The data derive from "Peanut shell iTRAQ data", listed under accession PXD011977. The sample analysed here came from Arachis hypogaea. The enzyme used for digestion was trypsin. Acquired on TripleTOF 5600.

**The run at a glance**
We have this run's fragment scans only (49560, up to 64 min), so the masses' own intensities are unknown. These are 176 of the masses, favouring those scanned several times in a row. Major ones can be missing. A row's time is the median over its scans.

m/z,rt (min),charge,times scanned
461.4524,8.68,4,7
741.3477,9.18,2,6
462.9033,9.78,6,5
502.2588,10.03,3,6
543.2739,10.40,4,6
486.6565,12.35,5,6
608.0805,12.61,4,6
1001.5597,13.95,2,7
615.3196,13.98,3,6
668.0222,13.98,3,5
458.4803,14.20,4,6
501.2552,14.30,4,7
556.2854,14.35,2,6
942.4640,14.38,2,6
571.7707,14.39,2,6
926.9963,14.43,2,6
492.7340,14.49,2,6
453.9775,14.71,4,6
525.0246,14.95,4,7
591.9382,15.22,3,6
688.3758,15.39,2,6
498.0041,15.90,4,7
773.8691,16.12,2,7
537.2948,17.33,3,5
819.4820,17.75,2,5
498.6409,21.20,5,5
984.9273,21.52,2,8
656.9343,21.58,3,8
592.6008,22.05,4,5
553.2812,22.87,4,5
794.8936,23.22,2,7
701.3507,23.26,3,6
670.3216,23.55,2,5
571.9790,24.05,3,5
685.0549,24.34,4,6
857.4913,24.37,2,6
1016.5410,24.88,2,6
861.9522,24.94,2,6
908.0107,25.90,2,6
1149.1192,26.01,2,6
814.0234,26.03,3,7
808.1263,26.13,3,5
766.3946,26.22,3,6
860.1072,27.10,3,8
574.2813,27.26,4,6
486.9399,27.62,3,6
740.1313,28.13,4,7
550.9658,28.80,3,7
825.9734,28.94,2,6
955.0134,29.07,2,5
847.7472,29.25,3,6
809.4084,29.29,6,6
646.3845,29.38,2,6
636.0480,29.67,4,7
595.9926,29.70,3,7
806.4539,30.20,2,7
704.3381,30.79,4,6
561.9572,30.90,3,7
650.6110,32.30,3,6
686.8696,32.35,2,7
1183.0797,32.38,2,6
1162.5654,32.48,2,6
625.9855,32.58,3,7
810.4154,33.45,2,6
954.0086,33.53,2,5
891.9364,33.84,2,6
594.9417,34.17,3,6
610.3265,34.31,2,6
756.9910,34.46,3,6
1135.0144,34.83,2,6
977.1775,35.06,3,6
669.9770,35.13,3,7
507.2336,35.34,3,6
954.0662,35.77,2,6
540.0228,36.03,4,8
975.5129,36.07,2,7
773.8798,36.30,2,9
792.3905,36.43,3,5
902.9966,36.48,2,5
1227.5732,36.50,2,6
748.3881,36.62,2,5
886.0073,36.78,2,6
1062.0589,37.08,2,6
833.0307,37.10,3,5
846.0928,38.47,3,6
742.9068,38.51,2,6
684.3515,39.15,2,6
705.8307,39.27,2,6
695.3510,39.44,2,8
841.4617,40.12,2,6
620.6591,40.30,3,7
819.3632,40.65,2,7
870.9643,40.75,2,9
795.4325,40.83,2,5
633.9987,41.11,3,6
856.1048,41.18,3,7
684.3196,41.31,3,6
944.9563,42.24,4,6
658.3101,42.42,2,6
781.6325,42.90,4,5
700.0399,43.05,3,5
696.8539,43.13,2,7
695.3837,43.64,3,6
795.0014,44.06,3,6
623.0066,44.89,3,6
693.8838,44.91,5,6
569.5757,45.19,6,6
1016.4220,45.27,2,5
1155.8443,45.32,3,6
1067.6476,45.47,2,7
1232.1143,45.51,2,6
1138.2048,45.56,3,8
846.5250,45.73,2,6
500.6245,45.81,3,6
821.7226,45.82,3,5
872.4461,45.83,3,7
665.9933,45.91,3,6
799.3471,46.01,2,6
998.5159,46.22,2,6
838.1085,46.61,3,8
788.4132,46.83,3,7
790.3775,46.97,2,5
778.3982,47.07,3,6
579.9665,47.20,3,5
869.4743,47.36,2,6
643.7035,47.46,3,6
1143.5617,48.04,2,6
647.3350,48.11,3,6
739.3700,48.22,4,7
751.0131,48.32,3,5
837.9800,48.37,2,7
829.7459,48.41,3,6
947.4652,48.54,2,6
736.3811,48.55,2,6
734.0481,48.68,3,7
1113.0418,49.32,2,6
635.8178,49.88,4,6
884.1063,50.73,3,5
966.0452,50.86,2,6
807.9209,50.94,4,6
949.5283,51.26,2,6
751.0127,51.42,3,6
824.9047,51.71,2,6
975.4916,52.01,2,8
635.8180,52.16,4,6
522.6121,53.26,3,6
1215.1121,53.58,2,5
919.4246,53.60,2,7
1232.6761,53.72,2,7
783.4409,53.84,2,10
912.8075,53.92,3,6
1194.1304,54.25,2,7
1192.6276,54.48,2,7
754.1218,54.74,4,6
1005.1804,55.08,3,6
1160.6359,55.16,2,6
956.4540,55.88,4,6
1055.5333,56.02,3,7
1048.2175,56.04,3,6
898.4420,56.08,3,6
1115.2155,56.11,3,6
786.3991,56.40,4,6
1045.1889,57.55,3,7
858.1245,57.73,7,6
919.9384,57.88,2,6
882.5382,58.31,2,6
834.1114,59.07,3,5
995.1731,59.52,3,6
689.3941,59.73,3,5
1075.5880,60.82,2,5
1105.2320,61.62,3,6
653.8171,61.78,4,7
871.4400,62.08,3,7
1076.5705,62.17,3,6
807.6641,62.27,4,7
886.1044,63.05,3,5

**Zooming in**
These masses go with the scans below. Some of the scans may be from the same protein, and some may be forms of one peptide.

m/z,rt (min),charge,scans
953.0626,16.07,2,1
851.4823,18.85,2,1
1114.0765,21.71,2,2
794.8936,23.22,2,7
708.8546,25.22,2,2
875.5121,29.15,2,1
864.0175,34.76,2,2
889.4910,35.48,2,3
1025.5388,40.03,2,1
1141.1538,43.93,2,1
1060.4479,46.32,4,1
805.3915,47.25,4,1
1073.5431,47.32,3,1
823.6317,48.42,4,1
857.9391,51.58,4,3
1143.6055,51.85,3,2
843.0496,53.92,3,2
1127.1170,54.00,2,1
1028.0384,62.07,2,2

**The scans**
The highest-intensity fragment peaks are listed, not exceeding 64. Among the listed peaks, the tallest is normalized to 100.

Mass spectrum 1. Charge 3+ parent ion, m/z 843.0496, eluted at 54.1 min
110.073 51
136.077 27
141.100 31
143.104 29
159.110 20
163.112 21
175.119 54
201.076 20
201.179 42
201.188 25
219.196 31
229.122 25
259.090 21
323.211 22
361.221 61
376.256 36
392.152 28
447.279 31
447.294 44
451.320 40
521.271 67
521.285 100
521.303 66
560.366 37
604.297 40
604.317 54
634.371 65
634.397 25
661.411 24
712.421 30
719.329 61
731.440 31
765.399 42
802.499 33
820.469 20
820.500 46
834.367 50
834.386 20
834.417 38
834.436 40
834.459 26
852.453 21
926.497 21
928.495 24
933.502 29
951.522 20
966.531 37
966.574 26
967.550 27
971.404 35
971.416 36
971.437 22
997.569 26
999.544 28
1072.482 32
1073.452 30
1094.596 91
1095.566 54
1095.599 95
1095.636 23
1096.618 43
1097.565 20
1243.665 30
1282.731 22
Possible peptides:
* (+304.21)-TDIMSVFEDLTHDDQDSVR - firm
Source protein: Phosphatase PP2A regulatory subunit A/Splicing factor 3B subunit 1-like HEAT repeat domain-containing protein (Ahy_A05g023057, A0A445D298)
Peak assignments:
y_1 175.119
y_3 361.221
y_5 604.297
y_6 719.329
y_7 834.367
y_8 971.416
y_9 1072.482
b_2 521.285
b_3 634.371
b_4 765.399
b_5 852.453
b_6 951.522
b_5-H2O 834.436
b_6-H2O 933.502
immonium H 110.073

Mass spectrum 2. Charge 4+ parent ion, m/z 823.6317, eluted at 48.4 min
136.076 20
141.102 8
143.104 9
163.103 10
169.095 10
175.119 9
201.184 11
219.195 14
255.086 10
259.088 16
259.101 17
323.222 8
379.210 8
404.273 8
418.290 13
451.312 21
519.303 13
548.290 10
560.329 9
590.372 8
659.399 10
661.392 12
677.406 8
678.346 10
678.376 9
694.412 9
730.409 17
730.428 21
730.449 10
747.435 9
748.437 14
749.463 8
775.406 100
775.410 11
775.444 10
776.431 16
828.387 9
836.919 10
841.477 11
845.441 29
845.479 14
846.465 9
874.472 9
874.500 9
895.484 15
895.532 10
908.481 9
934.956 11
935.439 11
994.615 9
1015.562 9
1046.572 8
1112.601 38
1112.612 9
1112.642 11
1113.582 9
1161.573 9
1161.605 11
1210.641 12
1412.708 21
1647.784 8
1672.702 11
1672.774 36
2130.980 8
Possible peptides:
* (+304.21)-VDEVLGEDHNMEPVFDGTEVPGLEGFR - firm
Source protein: Uncharacterized protein (Ahy_A07g033590, A0A445C9R9)
Peak assignments:
y_1 175.119
y_3 379.210
y_6 678.346
y_7 775.410
y_8 874.472
b_1 404.273
b_2 519.303
b_4 747.435
b_7 1046.572
b_8 1161.605
b_10 1412.708
b_12 1672.774
b_12++ 836.919
b_14++ 934.956
b_16 2130.980
b_12-NH3++ 828.387

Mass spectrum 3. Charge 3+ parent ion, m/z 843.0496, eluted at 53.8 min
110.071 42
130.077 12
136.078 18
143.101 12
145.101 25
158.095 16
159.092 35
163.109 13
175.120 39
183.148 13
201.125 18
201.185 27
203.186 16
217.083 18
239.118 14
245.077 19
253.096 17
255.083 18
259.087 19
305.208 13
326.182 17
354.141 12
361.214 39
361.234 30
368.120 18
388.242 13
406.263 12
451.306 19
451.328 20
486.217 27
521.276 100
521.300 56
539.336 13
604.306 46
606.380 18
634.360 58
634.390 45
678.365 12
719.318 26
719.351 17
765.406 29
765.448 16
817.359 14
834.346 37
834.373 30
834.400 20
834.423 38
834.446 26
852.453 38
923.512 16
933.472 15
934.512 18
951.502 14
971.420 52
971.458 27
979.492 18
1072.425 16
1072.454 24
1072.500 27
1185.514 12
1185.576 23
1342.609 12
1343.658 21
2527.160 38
Same precursor as scan 1 and at about the same time. The peaks in common include that scan's b_4, b_5, b_6, y_1, y_3, y_5, y_6 and y_8.
Possible peptides:
* (+304.21)-TDIMSVFEDLTHDDQDSVR - firm
Source protein: Phosphatase PP2A regulatory subunit A/Splicing factor 3B subunit 1-like HEAT repeat domain-containing protein (Ahy_A05g023057, A0A445D298)
Peak assignments:
y_1 175.120
y_3 361.214
y_5 604.306
y_6 719.318
y_7 834.346
y_8 971.420
y_8++ 486.217
y_9 1072.454
y_10 1185.576
b_1 406.263
b_2 521.276
b_3 634.360
b_4 765.406
b_5 852.453
b_6 951.502
b_9 1342.609
y_1-NH3 158.095
y_7-NH3 817.359
b_5-H2O 834.423
b_6-H2O 933.472
a_3 606.380
a_6 923.512
p 2527.160
int ED-CO 217.083
int ED 245.077
int THD 354.141
int HDD 368.120
immonium H 110.071
whole tag 305.208

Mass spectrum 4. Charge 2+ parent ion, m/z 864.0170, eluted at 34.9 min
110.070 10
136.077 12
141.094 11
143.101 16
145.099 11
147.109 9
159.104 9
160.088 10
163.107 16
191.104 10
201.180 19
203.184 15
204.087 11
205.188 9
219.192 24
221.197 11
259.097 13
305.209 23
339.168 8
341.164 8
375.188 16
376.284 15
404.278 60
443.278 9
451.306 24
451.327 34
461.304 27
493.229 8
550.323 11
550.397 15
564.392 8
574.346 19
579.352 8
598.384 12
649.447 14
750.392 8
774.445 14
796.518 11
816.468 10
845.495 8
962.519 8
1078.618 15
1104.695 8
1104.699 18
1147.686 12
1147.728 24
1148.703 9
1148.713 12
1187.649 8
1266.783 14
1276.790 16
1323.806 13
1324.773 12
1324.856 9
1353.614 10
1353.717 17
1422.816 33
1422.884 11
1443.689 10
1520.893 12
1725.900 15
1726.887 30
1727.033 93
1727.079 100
Possible peptides:
* (+304.21)-VGPPLYFVVK(+304.21) - firm
Source protein: SSD domain-containing protein (Ahy_B07g088955, A0A444YG35)
Peak assignments:
y_1 451.327
y_2 550.397
y_3 649.447
y_4 796.518
y_8 1266.783
y_9 1323.806
b_1 404.278
b_2 461.304
b_7 1078.618
b_9 1276.790
b_2-H2O 443.278
a_1 376.284
p 1727.079
immonium Y 136.077
whole tag 305.209

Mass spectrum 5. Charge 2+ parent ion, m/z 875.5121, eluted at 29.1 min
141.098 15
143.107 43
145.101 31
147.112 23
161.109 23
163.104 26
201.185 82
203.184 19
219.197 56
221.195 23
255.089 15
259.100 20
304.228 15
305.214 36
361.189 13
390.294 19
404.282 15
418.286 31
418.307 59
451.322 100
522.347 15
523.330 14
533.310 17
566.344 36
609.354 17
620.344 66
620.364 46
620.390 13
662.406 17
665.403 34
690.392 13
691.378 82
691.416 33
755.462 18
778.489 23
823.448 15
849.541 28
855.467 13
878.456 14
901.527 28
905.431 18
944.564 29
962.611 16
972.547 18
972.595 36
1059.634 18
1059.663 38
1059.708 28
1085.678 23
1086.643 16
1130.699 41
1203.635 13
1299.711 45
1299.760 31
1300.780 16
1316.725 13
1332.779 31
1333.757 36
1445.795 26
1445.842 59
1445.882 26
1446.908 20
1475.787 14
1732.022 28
Possible peptides:
* (+304.21)-LSDAPLAIVDK(+304.21) - firm
Source protein: ribose-phosphate diphosphokinase (Ahy_A02g009996, A0A445EIR7)
Peak assignments:
y_1 451.322
y_2 566.344
y_3 665.403
y_4 778.489
y_5 849.541
y_6 962.611
y_7 1059.663
y_8 1130.699
y_10 1332.779
b_1 418.286
b_3 620.364
b_4 691.378
b_6 901.527
b_7 972.547
b_8 1085.678
b_10 1299.760
a_1 390.294
a_7 944.564
int PLAIVD 609.354
whole tag 305.214
b_10 isotope 1300.780

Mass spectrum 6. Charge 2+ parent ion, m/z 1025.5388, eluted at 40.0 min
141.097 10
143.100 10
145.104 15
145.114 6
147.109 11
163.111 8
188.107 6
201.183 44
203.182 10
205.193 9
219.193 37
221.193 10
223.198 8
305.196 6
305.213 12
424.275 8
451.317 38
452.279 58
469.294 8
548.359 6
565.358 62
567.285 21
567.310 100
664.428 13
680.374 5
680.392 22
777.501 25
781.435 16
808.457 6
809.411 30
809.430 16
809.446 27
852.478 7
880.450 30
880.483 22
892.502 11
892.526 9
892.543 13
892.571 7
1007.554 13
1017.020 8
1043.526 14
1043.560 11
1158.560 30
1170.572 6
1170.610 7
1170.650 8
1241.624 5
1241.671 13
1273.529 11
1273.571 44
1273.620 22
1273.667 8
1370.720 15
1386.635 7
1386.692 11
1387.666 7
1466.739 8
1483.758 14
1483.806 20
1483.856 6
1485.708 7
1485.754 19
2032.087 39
Possible peptides:
* (+304.21)-FDLEAYDDLVNK(+304.21) - firm
Source protein: 4-hydroxy-tetrahydrodipicolinate synthase (Ahy_B08g089121, A0A444XWV8)
Peak assignments:
y_1 451.317
y_2 565.358
y_3 664.428
y_4 777.501
y_5 892.543
y_6 1007.554
y_7 1170.650
y_8 1241.671
y_9 1370.720
y_10 1483.806
b_1 452.279
b_2 567.310
b_3 680.392
b_4 809.430
b_5 880.483
b_6 1043.526
b_7 1158.560
b_8 1273.571
b_9 1386.692
b_10 1485.754
y_10-NH3 1466.739
a_1 424.275
a_4 781.435
a_5 852.478
p-NH3++ 1017.020
whole tag 305.213

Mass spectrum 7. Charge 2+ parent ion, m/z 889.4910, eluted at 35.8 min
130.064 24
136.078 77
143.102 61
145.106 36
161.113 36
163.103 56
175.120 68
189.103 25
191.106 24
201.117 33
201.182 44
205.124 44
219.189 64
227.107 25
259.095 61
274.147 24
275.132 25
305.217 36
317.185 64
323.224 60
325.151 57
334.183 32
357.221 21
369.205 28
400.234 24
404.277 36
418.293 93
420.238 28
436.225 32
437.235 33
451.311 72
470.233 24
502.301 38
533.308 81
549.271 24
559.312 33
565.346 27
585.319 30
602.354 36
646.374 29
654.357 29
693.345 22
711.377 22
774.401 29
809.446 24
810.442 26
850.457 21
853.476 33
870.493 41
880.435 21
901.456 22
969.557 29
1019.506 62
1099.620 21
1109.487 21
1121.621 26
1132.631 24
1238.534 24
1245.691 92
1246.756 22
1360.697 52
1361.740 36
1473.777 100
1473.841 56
Possible peptides:
* (+304.21)-LDIYVAAAGISPQR - firm
Source protein: Malic enzyme (Ahy_B02g058031, A0A445ADN6)
Peak assignments:
y_1 175.120
y_3 400.234
y_9 870.493
y_10 969.557
y_11 1132.631
y_12 1245.691
y_13 1360.697
b_1 418.293
b_2 533.308
b_4 809.446
b_8 1121.621
y_4-NH3 470.233
y_7-NH3 711.377
y_9-NH3 853.476
immonium Y 136.078
whole tag 305.217

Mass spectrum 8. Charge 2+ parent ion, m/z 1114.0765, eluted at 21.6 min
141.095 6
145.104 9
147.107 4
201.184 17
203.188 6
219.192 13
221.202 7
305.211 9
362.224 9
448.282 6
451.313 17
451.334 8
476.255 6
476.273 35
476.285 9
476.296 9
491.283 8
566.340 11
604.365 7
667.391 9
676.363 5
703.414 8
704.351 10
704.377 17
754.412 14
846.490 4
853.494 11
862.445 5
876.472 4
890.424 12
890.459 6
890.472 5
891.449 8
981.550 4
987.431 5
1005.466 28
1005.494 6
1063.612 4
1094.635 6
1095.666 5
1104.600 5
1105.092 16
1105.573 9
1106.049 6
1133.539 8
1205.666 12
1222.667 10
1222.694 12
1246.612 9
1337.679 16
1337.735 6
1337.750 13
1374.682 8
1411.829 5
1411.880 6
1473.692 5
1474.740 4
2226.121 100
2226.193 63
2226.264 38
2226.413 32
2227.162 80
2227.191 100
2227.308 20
Possible peptides:
* (+304.21)-GNPMWN(+0.98)QLQVSTDK(+304.21) - firm
Source protein: Aconitate hydratase (Ahy_A03g015651, A0A445E1C3)
Peak assignments:
y_1 451.313
y_2 566.340
y_3 667.391
y_4 754.412
y_5 853.494
y_6 981.550
y_7 1094.635
y_8 1222.694
y_9 1337.735
y_12++ 876.472
b_1 362.224
b_2 476.273
b_4 704.377
b_5 890.459
b_6 1005.466
b_7 1133.539
b_8 1246.612
b_9 1374.682
b_10 1473.692
y_8-NH3 1205.666
b_6-H2O 987.431
a_2 448.282
a_5 862.445
p-H2O++ 1105.092
p-NH3++ 1105.573
p 2227.162
whole tag 305.211

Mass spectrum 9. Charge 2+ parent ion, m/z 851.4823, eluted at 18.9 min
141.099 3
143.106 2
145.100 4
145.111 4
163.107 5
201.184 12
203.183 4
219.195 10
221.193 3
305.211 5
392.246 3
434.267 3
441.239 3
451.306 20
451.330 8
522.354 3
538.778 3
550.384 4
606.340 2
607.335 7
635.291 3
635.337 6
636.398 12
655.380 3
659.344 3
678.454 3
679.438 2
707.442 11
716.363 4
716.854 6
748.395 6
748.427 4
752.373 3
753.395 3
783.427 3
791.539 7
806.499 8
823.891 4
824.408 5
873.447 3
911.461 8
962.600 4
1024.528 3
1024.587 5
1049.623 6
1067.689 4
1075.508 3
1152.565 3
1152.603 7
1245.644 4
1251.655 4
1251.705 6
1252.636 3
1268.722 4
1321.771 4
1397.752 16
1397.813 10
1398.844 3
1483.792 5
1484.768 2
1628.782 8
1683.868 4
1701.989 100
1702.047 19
Possible peptides:
* (+304.21)-SNELYLQVK(+304.21) - firm
Source protein: AB hydrolase-1 domain-containing protein (Ahy_B06g084624, A0A444YSE6)
Peak assignments:
y_1 451.306
y_2 550.384
y_3 678.454
y_4 791.539
y_6 1067.689
b_1 392.246
b_3 635.337
b_4 748.427
b_5 911.461
b_6 1024.587
b_7 1152.603
b_8 1251.705
a_3 607.335
whole tag 305.211

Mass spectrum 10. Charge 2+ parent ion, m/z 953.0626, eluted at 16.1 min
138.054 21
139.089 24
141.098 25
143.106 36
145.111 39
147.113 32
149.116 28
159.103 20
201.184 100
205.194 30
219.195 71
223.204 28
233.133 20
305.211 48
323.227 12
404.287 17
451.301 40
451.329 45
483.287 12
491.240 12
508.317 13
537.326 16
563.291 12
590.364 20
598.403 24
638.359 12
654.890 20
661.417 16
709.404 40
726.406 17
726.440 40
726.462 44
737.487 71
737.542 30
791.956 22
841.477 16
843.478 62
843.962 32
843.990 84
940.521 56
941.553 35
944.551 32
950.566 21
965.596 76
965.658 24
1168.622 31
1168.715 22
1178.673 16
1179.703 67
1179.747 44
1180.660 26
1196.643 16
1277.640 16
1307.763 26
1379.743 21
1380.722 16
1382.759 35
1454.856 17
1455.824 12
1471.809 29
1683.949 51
Possible peptides:
* (+304.21)-K(+304.21)LDVDQFK(+304.21) - firm
Source protein: Uncharacterized protein (Ahy_B03g061733, A0A444ZRP5)
Peak assignments:
y_1 451.329
y_2 598.403
y_3 726.440
y_4 841.477
y_5 940.521
y_7 1168.622
b_1 737.487
b_3 965.596
b_5 1179.703
b_5++ 590.364
b_6 1307.763
b_7 1454.856
y_3-NH3 709.404
p-NH3++ 944.551
whole tag 305.211

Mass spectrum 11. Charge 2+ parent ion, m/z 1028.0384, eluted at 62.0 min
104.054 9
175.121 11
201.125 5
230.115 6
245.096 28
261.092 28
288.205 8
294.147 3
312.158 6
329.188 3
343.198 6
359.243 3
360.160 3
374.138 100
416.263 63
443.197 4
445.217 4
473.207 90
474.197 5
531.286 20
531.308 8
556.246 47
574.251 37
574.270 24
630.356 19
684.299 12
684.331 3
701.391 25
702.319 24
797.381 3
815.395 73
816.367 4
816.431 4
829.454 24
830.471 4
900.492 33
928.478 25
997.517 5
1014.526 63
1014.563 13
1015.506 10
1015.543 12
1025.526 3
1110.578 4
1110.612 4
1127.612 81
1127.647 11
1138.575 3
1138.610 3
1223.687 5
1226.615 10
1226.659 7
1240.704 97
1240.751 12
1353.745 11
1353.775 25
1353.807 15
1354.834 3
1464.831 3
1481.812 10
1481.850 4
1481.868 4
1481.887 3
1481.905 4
Possible peptides:
* (+42.01)-AMEVTQILLNAQAVDGALR - firm
Source protein: Importin N-terminal domain-containing protein (Ahy_B03g064605, A0A444ZZX6)
Peak assignments:
y_1 175.121
y_2 288.205
y_3 359.243
y_4 416.263
y_5 531.286
y_6 630.356
y_7 701.391
y_8 829.454
y_9 900.492
y_10 1014.526
y_11 1127.612
y_12 1240.704
y_13 1353.775
y_14 1481.850
b_2 245.096
b_3 374.138
b_4 473.207
b_5 574.251
b_6 702.319
b_7 815.395
b_8 928.478
b_11 1226.659
y_10-NH3 997.517
y_11-NH3 1110.578
y_12-NH3 1223.687
y_14-NH3 1464.831
b_5-H2O 556.246
b_6-H2O 684.299
b_7-H2O 797.381
b_10-NH3 1138.575
a_4 445.217
int VT 201.125
int TQ 230.115
int ME 261.092
int VTQ 329.188
int TQI 343.198
int MEV 360.160
immonium M 104.054
y_8 isotope 830.471
y_10 isotope 1015.543

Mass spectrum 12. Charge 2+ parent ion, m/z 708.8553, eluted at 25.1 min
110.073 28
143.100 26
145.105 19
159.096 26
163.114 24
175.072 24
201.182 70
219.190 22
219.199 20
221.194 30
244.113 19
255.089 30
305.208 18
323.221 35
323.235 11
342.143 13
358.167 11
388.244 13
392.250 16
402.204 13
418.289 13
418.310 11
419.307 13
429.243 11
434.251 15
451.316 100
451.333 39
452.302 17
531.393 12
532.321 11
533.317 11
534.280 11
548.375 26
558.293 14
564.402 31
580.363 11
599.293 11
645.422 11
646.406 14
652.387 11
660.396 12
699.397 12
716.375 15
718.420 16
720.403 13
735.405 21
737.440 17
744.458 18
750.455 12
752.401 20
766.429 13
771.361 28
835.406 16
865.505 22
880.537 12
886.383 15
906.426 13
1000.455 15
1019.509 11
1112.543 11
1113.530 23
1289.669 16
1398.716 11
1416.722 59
Possible peptides: no confident match

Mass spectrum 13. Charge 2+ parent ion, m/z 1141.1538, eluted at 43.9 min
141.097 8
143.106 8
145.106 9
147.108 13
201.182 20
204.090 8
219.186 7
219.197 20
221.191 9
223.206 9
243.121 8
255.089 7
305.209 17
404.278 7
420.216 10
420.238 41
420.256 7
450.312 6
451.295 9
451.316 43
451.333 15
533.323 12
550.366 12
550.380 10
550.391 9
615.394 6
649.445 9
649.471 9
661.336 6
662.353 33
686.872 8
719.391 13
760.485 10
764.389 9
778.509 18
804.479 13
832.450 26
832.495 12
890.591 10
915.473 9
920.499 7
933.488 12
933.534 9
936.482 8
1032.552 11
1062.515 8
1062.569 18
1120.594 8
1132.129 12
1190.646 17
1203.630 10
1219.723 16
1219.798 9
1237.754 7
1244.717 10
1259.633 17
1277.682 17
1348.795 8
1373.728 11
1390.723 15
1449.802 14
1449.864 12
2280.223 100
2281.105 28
Possible peptides:
* (+304.21)-DLEGLTEGASIIEVVK(+304.21) - firm
Source protein: Malic enzyme (Ahy_B02g058031, A0A445ADN6)
Peak assignments:
y_1 451.316
y_2 550.391
y_3 649.445
y_4 778.509
y_9 1219.723
y_10 1348.795
y_11 1449.864
b_1 420.238
b_2 533.323
b_3 662.353
b_4 719.391
b_5 832.450
b_6 933.534
b_7 1062.569
b_9 1190.646
b_10 1277.682
b_11 1390.723
y_4-H2O 760.485
b_6-H2O 915.473
b_10-H2O 1259.633
a_5 804.479
p-H2O++ 1132.129
whole tag 305.209

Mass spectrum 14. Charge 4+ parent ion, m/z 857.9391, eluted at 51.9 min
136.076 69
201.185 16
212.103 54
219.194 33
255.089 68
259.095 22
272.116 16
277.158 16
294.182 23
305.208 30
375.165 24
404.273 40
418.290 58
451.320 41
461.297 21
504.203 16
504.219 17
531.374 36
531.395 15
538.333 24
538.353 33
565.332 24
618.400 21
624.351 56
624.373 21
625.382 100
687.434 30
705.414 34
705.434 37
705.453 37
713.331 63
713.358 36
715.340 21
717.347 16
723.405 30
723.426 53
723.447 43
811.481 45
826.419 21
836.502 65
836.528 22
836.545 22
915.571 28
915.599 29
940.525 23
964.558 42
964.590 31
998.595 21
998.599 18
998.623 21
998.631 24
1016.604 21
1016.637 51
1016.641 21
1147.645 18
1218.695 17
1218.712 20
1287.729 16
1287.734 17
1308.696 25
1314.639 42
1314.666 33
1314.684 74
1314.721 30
Possible peptides:
* (+304.21)-LISSPLTMASYGDVIYVPNYESVSSK(+304.21) - firm
Source protein: Complex III subunit II (Ahy_A03g014535, A0A445DY18)
Peak assignments:
y_1 451.320
y_2 538.353
y_3 625.382
y_5 811.481
y_6 940.525
y_9 1314.684
b_1 418.290
b_2 531.374
b_3 618.400
b_4 705.453
b_6 915.571
b_7 1016.637
b_8 1147.645
b_9 1218.712
b_4-H2O 687.434
b_7-H2O 998.623
b_10-H2O 1287.729
int PNY 375.165
int PNYE 504.203
immonium Y 136.076
whole tag 305.208

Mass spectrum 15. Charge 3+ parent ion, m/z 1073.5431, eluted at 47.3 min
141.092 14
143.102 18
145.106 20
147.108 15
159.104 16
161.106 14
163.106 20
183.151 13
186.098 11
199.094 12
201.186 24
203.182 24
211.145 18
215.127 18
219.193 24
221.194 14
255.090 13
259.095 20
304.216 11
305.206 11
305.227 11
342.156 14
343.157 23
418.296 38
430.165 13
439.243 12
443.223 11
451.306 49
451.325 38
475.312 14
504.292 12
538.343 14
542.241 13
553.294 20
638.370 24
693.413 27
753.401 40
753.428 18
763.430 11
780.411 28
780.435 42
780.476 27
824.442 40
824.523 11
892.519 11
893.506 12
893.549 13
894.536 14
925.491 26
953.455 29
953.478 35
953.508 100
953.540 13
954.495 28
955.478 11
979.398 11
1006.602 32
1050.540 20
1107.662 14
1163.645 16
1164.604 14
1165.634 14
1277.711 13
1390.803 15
Possible peptides:
* (+304.21)-LGYDAEPLLNDMSDEGSTLISNQK(+304.21) - firm
Source protein: a variant or close relative of SSD domain-containing protein (Ahy_B07g088955, A0A444YG35)
Peak assignments:
y_1 451.325
y_3 693.413
y_4 780.435
y_5 893.549
y_6 1006.602
y_7 1107.662
b_1 418.296
b_2 475.312
b_3 638.370
b_4 753.401
b_5 824.442
b_6 953.478
b_7 1050.540
b_8 1163.645
b_10 1390.803
y_4-NH3 763.430
a_6 925.491
int LND 343.157
int ISNQ 443.223
int PLLND 553.294
whole tag 305.206
b_6 isotope 954.495

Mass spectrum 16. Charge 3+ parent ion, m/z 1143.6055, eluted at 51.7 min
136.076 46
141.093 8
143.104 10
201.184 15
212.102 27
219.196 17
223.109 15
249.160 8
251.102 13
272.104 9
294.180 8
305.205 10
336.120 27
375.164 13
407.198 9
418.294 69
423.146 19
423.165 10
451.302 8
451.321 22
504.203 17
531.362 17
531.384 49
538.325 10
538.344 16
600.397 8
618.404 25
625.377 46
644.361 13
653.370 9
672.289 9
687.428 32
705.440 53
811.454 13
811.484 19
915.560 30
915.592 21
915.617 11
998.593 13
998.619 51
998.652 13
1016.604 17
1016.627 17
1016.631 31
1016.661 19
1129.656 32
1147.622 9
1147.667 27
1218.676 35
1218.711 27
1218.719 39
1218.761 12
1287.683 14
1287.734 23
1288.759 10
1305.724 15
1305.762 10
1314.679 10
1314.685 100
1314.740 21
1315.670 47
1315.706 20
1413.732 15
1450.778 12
The same neutral mass as scan 14, at another charge and at about the same time. The peaks in common include scan 14's b_7, b_8, b_9, y_1, y_2, y_3, y_5 and y_9.
Possible peptides:
* (+304.21)-LISSPLTMASYGDVIYVPNYESVSSK(+304.21) - firm
Source protein: Complex III subunit II (Ahy_A03g014535, A0A445DY18)
Peak assignments:
y_1 451.321
y_2 538.344
y_3 625.377
y_5 811.484
y_9 1314.685
y_10 1413.732
b_1 418.294
b_2 531.384
b_3 618.404
b_4 705.440
b_6 915.592
b_7 1016.631
b_8 1147.667
b_9 1218.711
b_10 1305.724
b_3-H2O 600.397
b_4-H2O 687.428
b_7-H2O 998.619
b_8-H2O 1129.656
b_10-H2O 1287.734
b_11-H2O 1450.778
int PN 212.102
int SY-CO 223.109
int SY 251.102
int YGD 336.120
int PNY 375.164
int SYGD 423.146
int PNYE 504.203
immonium Y 136.076
y_9 isotope 1315.670
y_9 isotope 1315.706

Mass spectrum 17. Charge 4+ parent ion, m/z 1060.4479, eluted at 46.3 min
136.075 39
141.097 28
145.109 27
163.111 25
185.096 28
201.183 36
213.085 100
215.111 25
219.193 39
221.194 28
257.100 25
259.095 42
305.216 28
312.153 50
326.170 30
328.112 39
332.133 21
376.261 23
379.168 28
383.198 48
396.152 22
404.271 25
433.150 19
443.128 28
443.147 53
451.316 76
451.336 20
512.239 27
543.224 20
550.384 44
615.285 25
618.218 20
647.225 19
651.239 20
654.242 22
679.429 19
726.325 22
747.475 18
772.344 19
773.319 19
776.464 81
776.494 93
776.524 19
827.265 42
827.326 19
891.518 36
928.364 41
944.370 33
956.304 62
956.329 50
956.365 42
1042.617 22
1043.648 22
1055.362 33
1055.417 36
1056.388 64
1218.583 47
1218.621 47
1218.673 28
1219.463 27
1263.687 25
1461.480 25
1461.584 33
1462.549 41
Possible peptides:
* (+42.01)-MEEEEHEVYGGEIPDVAEMEGDVDMSAPDDDPEVK(+304.21) - good
Source protein: RRM domain-containing protein (Ahy_B03g062276, A0A444ZTK8)
Peak assignments:
y_1 451.316
y_2 550.384
y_3 679.429
y_4 776.494
y_5 891.518
y_8 1218.621
b_6 827.265
b_7 956.329
b_8 1055.417
b_12 1461.584
y_20-NH3++ 1218.583
b_14-H2O++ 827.326
int PDV 312.153
int IPD 326.170
int PDD 328.112
int AEM 332.133
int PDVA 383.198
int EEH 396.152
int PDDD 443.147
int PDVAE 512.239
immonium Y 136.075
whole tag 305.216

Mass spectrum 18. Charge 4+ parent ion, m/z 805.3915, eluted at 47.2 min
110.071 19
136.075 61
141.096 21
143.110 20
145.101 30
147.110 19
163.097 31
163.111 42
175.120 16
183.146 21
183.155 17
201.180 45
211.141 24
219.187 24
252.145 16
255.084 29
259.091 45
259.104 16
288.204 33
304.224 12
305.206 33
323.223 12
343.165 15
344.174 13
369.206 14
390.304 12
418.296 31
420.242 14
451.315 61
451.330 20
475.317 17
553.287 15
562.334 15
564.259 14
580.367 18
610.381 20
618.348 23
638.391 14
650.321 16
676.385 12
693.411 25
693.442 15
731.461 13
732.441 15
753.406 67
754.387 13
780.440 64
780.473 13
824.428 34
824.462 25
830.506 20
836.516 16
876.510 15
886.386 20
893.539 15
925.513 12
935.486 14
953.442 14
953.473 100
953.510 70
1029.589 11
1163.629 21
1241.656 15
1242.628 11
Same neutral mass as scan 15, at another charge and at about the same time. Recurring here: scan 15's b_4, b_5, b_6, b_8, y_1, y_3, y_4 and y_5.
Possible peptides:
* (+304.21)-LGYDAEPLLNDMSDEGSTLISNQK(+304.21) - good
Source protein: a variant or close relative of SSD domain-containing protein (Ahy_B07g088955, A0A444YG35)
Peak assignments:
y_1 451.315
y_3 693.411
y_4 780.440
y_5 893.539
b_1 418.296
b_2 475.317
b_3 638.391
b_4 753.406
b_5 824.462
b_6 953.473
b_8 1163.629
y_2-NH3 562.334
y_3-NH3 676.385
y_5-NH3 876.510
b_6-H2O 935.486
a_1 390.304
a_3 610.381
int LND 343.165
immonium Y 136.075

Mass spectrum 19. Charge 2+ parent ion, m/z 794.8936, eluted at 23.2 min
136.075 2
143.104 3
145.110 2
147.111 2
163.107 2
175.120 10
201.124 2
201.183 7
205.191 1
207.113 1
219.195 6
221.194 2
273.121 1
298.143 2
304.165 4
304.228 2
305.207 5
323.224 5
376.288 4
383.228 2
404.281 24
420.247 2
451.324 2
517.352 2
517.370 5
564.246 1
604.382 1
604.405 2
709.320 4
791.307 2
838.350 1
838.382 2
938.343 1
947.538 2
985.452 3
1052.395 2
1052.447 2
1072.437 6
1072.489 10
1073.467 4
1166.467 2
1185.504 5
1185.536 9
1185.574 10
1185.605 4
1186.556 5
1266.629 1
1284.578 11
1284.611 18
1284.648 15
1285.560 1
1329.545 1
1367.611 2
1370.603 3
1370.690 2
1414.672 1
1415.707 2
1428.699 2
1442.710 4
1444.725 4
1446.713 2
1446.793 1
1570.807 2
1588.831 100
Possible peptides:
* (+304.21)-VISFEQQYDR - firm
Source protein: Malic enzyme (Ahy_B02g058031, A0A445ADN6)
Peak assignments:
y_1 175.120
y_5 709.320
y_6 838.382
y_7 985.452
y_8 1072.489
y_9 1185.536
b_1 404.281
b_2 517.370
b_3 604.405
b_9 1414.672
y_2-NH3 273.121
y_4-NH3 564.246
a_1 376.288
p 1588.831
immonium Y 136.075
y_9 isotope 1186.556

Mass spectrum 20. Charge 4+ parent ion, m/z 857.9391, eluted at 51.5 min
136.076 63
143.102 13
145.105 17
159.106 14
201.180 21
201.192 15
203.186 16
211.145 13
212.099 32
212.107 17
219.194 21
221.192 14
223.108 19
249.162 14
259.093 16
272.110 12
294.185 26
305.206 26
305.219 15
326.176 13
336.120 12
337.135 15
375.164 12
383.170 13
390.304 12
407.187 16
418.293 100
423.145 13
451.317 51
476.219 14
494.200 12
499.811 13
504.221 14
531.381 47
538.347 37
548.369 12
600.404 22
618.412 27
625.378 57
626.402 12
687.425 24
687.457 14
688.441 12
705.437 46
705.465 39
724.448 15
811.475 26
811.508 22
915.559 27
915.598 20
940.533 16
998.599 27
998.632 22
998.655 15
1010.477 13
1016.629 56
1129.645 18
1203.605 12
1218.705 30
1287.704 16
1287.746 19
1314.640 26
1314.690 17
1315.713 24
The same precursor as scan 14 and at about the same time. Recurring here: scan 14's b_7, b_9, y_1, y_2, y_3, y_5, y_6 and y_9.
Possible peptides:
* (+304.21)-LISSPLTMASYGDVIYVPNYESVSSK(+304.21) - firm
Source protein: Complex III subunit II (Ahy_A03g014535, A0A445DY18)
Peak assignments:
y_1 451.317
y_2 538.347
y_3 625.378
y_4 724.448
y_5 811.475
y_6 940.533
y_9 1314.690
b_1 418.293
b_2 531.381
b_3 618.412
b_4 705.437
b_6 915.598
b_7 1016.629
b_9 1218.705
b_3-H2O 600.404
b_4-H2O 687.425
b_7-H2O 998.632
b_8-H2O 1129.645
b_10-H2O 1287.746
a_1 390.304
int PL 211.145
int PN 212.099
int YGD 336.120
int PNY 375.164
int SYGD 423.145
immonium Y 136.076
y_9 isotope 1315.713

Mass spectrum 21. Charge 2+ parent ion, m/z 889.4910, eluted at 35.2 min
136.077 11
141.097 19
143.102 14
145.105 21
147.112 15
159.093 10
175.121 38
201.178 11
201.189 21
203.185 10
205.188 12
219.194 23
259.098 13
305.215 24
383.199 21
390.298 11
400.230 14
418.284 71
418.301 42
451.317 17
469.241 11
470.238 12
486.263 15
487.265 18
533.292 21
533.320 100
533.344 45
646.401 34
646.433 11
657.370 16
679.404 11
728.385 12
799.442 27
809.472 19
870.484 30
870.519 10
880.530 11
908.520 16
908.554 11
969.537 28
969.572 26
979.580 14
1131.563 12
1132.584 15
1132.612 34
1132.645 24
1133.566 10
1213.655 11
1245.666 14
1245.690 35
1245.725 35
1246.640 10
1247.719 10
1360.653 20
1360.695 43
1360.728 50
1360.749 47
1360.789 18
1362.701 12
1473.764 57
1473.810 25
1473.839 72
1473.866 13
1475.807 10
The same precursor as scan 7. Recurring here: that scan's b_1, b_2, y_1, y_3, y_9, y_10, y_11 and y_12.
Possible peptides:
* (+304.21)-LDIYVAAAGISPQR - firm
Source protein: Malic enzyme (Ahy_B02g058031, A0A445ADN6)
Peak assignments:
y_1 175.121
y_3 400.230
y_4 487.265
y_6 657.370
y_7 728.385
y_8 799.442
y_9 870.484
y_10 969.537
y_11 1132.612
y_12 1245.690
y_13 1360.728
b_1 418.301
b_2 533.320
b_3 646.401
b_4 809.472
b_5 908.554
b_6 979.580
b_12 1475.807
y_3-NH3 383.199
y_4-H2O 469.241
y_4-NH3 470.238
b_11-H2O 1360.789
a_1 390.298
p-H2O++ 880.530
immonium Y 136.077
whole tag 305.215

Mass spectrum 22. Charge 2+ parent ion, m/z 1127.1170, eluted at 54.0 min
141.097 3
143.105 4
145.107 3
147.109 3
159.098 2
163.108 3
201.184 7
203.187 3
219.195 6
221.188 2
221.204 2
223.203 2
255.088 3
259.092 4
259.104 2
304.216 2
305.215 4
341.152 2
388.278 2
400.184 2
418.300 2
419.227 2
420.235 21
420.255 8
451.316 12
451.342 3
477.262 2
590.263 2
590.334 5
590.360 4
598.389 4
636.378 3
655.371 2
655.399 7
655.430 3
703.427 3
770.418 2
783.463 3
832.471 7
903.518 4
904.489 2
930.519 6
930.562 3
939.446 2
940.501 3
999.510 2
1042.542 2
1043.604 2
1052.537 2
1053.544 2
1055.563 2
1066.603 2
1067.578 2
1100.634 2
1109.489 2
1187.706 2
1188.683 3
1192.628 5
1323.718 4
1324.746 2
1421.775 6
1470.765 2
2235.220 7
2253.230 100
Possible peptides:
* (+304.21)-N(+0.98)GILEAYSGIFQGFK(+304.21) - firm
Source protein: Importin N-terminal domain-containing protein (Ahy_B03g064605, A0A444ZZX6)
Peak assignments:
y_1 451.316
y_2 598.389
y_3 655.399
y_4 783.463
y_5 930.519
y_6 1043.604
y_7 1100.634
y_8 1187.706
y_10 1421.775
b_1 420.235
b_2 477.262
b_3 590.334
b_4 703.427
b_5 832.471
b_6 903.518
b_7 1066.603
b_10 1323.718
b_11 1470.765
b_9-H2O 1192.628
p 2253.230
whole tag 305.215

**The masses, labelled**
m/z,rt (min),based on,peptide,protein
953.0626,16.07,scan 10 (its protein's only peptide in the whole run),(+304.21)-K(+304.21)LDVDQFK(+304.21),Uncharacterized protein (A0A444ZRP5) (rests on one peptide)
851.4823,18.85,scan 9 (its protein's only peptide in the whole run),(+304.21)-SNELYLQVK(+304.21),AB hydrolase-1 domain-containing protein (A0A444YSE6) (rests on one peptide)
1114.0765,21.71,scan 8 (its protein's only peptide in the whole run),(+304.21)-GNPMWN(+0.98)QLQVSTDK(+304.21),Aconitate hydratase (A0A445E1C3) (rests on one peptide)
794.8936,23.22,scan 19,(+304.21)-VISFEQQYDR,Malic enzyme (A0A445ADN6)
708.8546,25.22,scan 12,not assigned,-
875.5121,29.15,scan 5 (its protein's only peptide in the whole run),(+304.21)-LSDAPLAIVDK(+304.21),ribose-phosphate diphosphokinase (A0A445EIR7) (rests on one peptide)
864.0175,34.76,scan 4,(+304.21)-VGPPLYFVVK(+304.21),SSD domain-containing protein (A0A444YG35)
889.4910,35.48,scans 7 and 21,(+304.21)-LDIYVAAAGISPQR,Malic enzyme (A0A445ADN6)
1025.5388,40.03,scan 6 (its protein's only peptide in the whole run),(+304.21)-FDLEAYDDLVNK(+304.21),4-hydroxy-tetrahydrodipicolinate synthase (A0A444XWV8) (rests on one peptide)
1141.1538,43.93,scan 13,(+304.21)-DLEGLTEGASIIEVVK(+304.21),Malic enzyme (A0A445ADN6)
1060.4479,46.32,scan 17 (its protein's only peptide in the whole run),(+42.01)-MEEEEHEVYGGEIPDVAEMEGDVDMSAPDDDPEVK(+304.21),RRM domain-containing protein (A0A444ZTK8) (rests on one peptide)
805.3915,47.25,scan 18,(+304.21)-LGYDAEPLLNDMSDEGSTLISNQK(+304.21),a variant or close relative of SSD domain-containing protein (A0A444YG35)
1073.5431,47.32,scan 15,(+304.21)-LGYDAEPLLNDMSDEGSTLISNQK(+304.21),a variant or close relative of SSD domain-containing protein (A0A444YG35)
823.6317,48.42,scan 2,(+304.21)-VDEVLGEDHNMEPVFDGTEVPGLEGFR,Uncharacterized protein (A0A445C9R9)
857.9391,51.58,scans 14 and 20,(+304.21)-LISSPLTMASYGDVIYVPNYESVSSK(+304.21),Complex III subunit II (A0A445DY18)
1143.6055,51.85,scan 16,(+304.21)-LISSPLTMASYGDVIYVPNYESVSSK(+304.21),Complex III subunit II (A0A445DY18)
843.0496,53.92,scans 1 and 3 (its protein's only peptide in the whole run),(+304.21)-TDIMSVFEDLTHDDQDSVR,Phosphatase PP2A regulatory subunit A/Splicing factor 3B subunit 1-like HEAT repeat domain-containing protein (A0A445D298) (rests on one peptide)
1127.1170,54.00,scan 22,(+304.21)-N(+0.98)GILEAYSGIFQGFK(+304.21),Importin N-terminal domain-containing protein (A0A444ZZX6)
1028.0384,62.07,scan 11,(+42.01)-AMEVTQILLNAQAVDGALR,Importin N-terminal domain-containing protein (A0A444ZZX6)

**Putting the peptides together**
- Scans 4, 15 and 18: 2 peptides of SSD domain-containing protein (Ahy_B07g088955, A0A444YG35) or of its close relatives.
- Scans 7, 13, 19 and 21: 3 peptides of Malic enzyme (Ahy_B02g058031, A0A445ADN6). These scans cover residues 66-75, 202-215 and 391-406 of its 604 residues.
- Scans 11 and 22: 2 peptides of Importin N-terminal domain-containing protein (Ahy_B03g064605, A0A444ZZX6). These scans cover residues 84-102 and 845-859 of its 952 residues.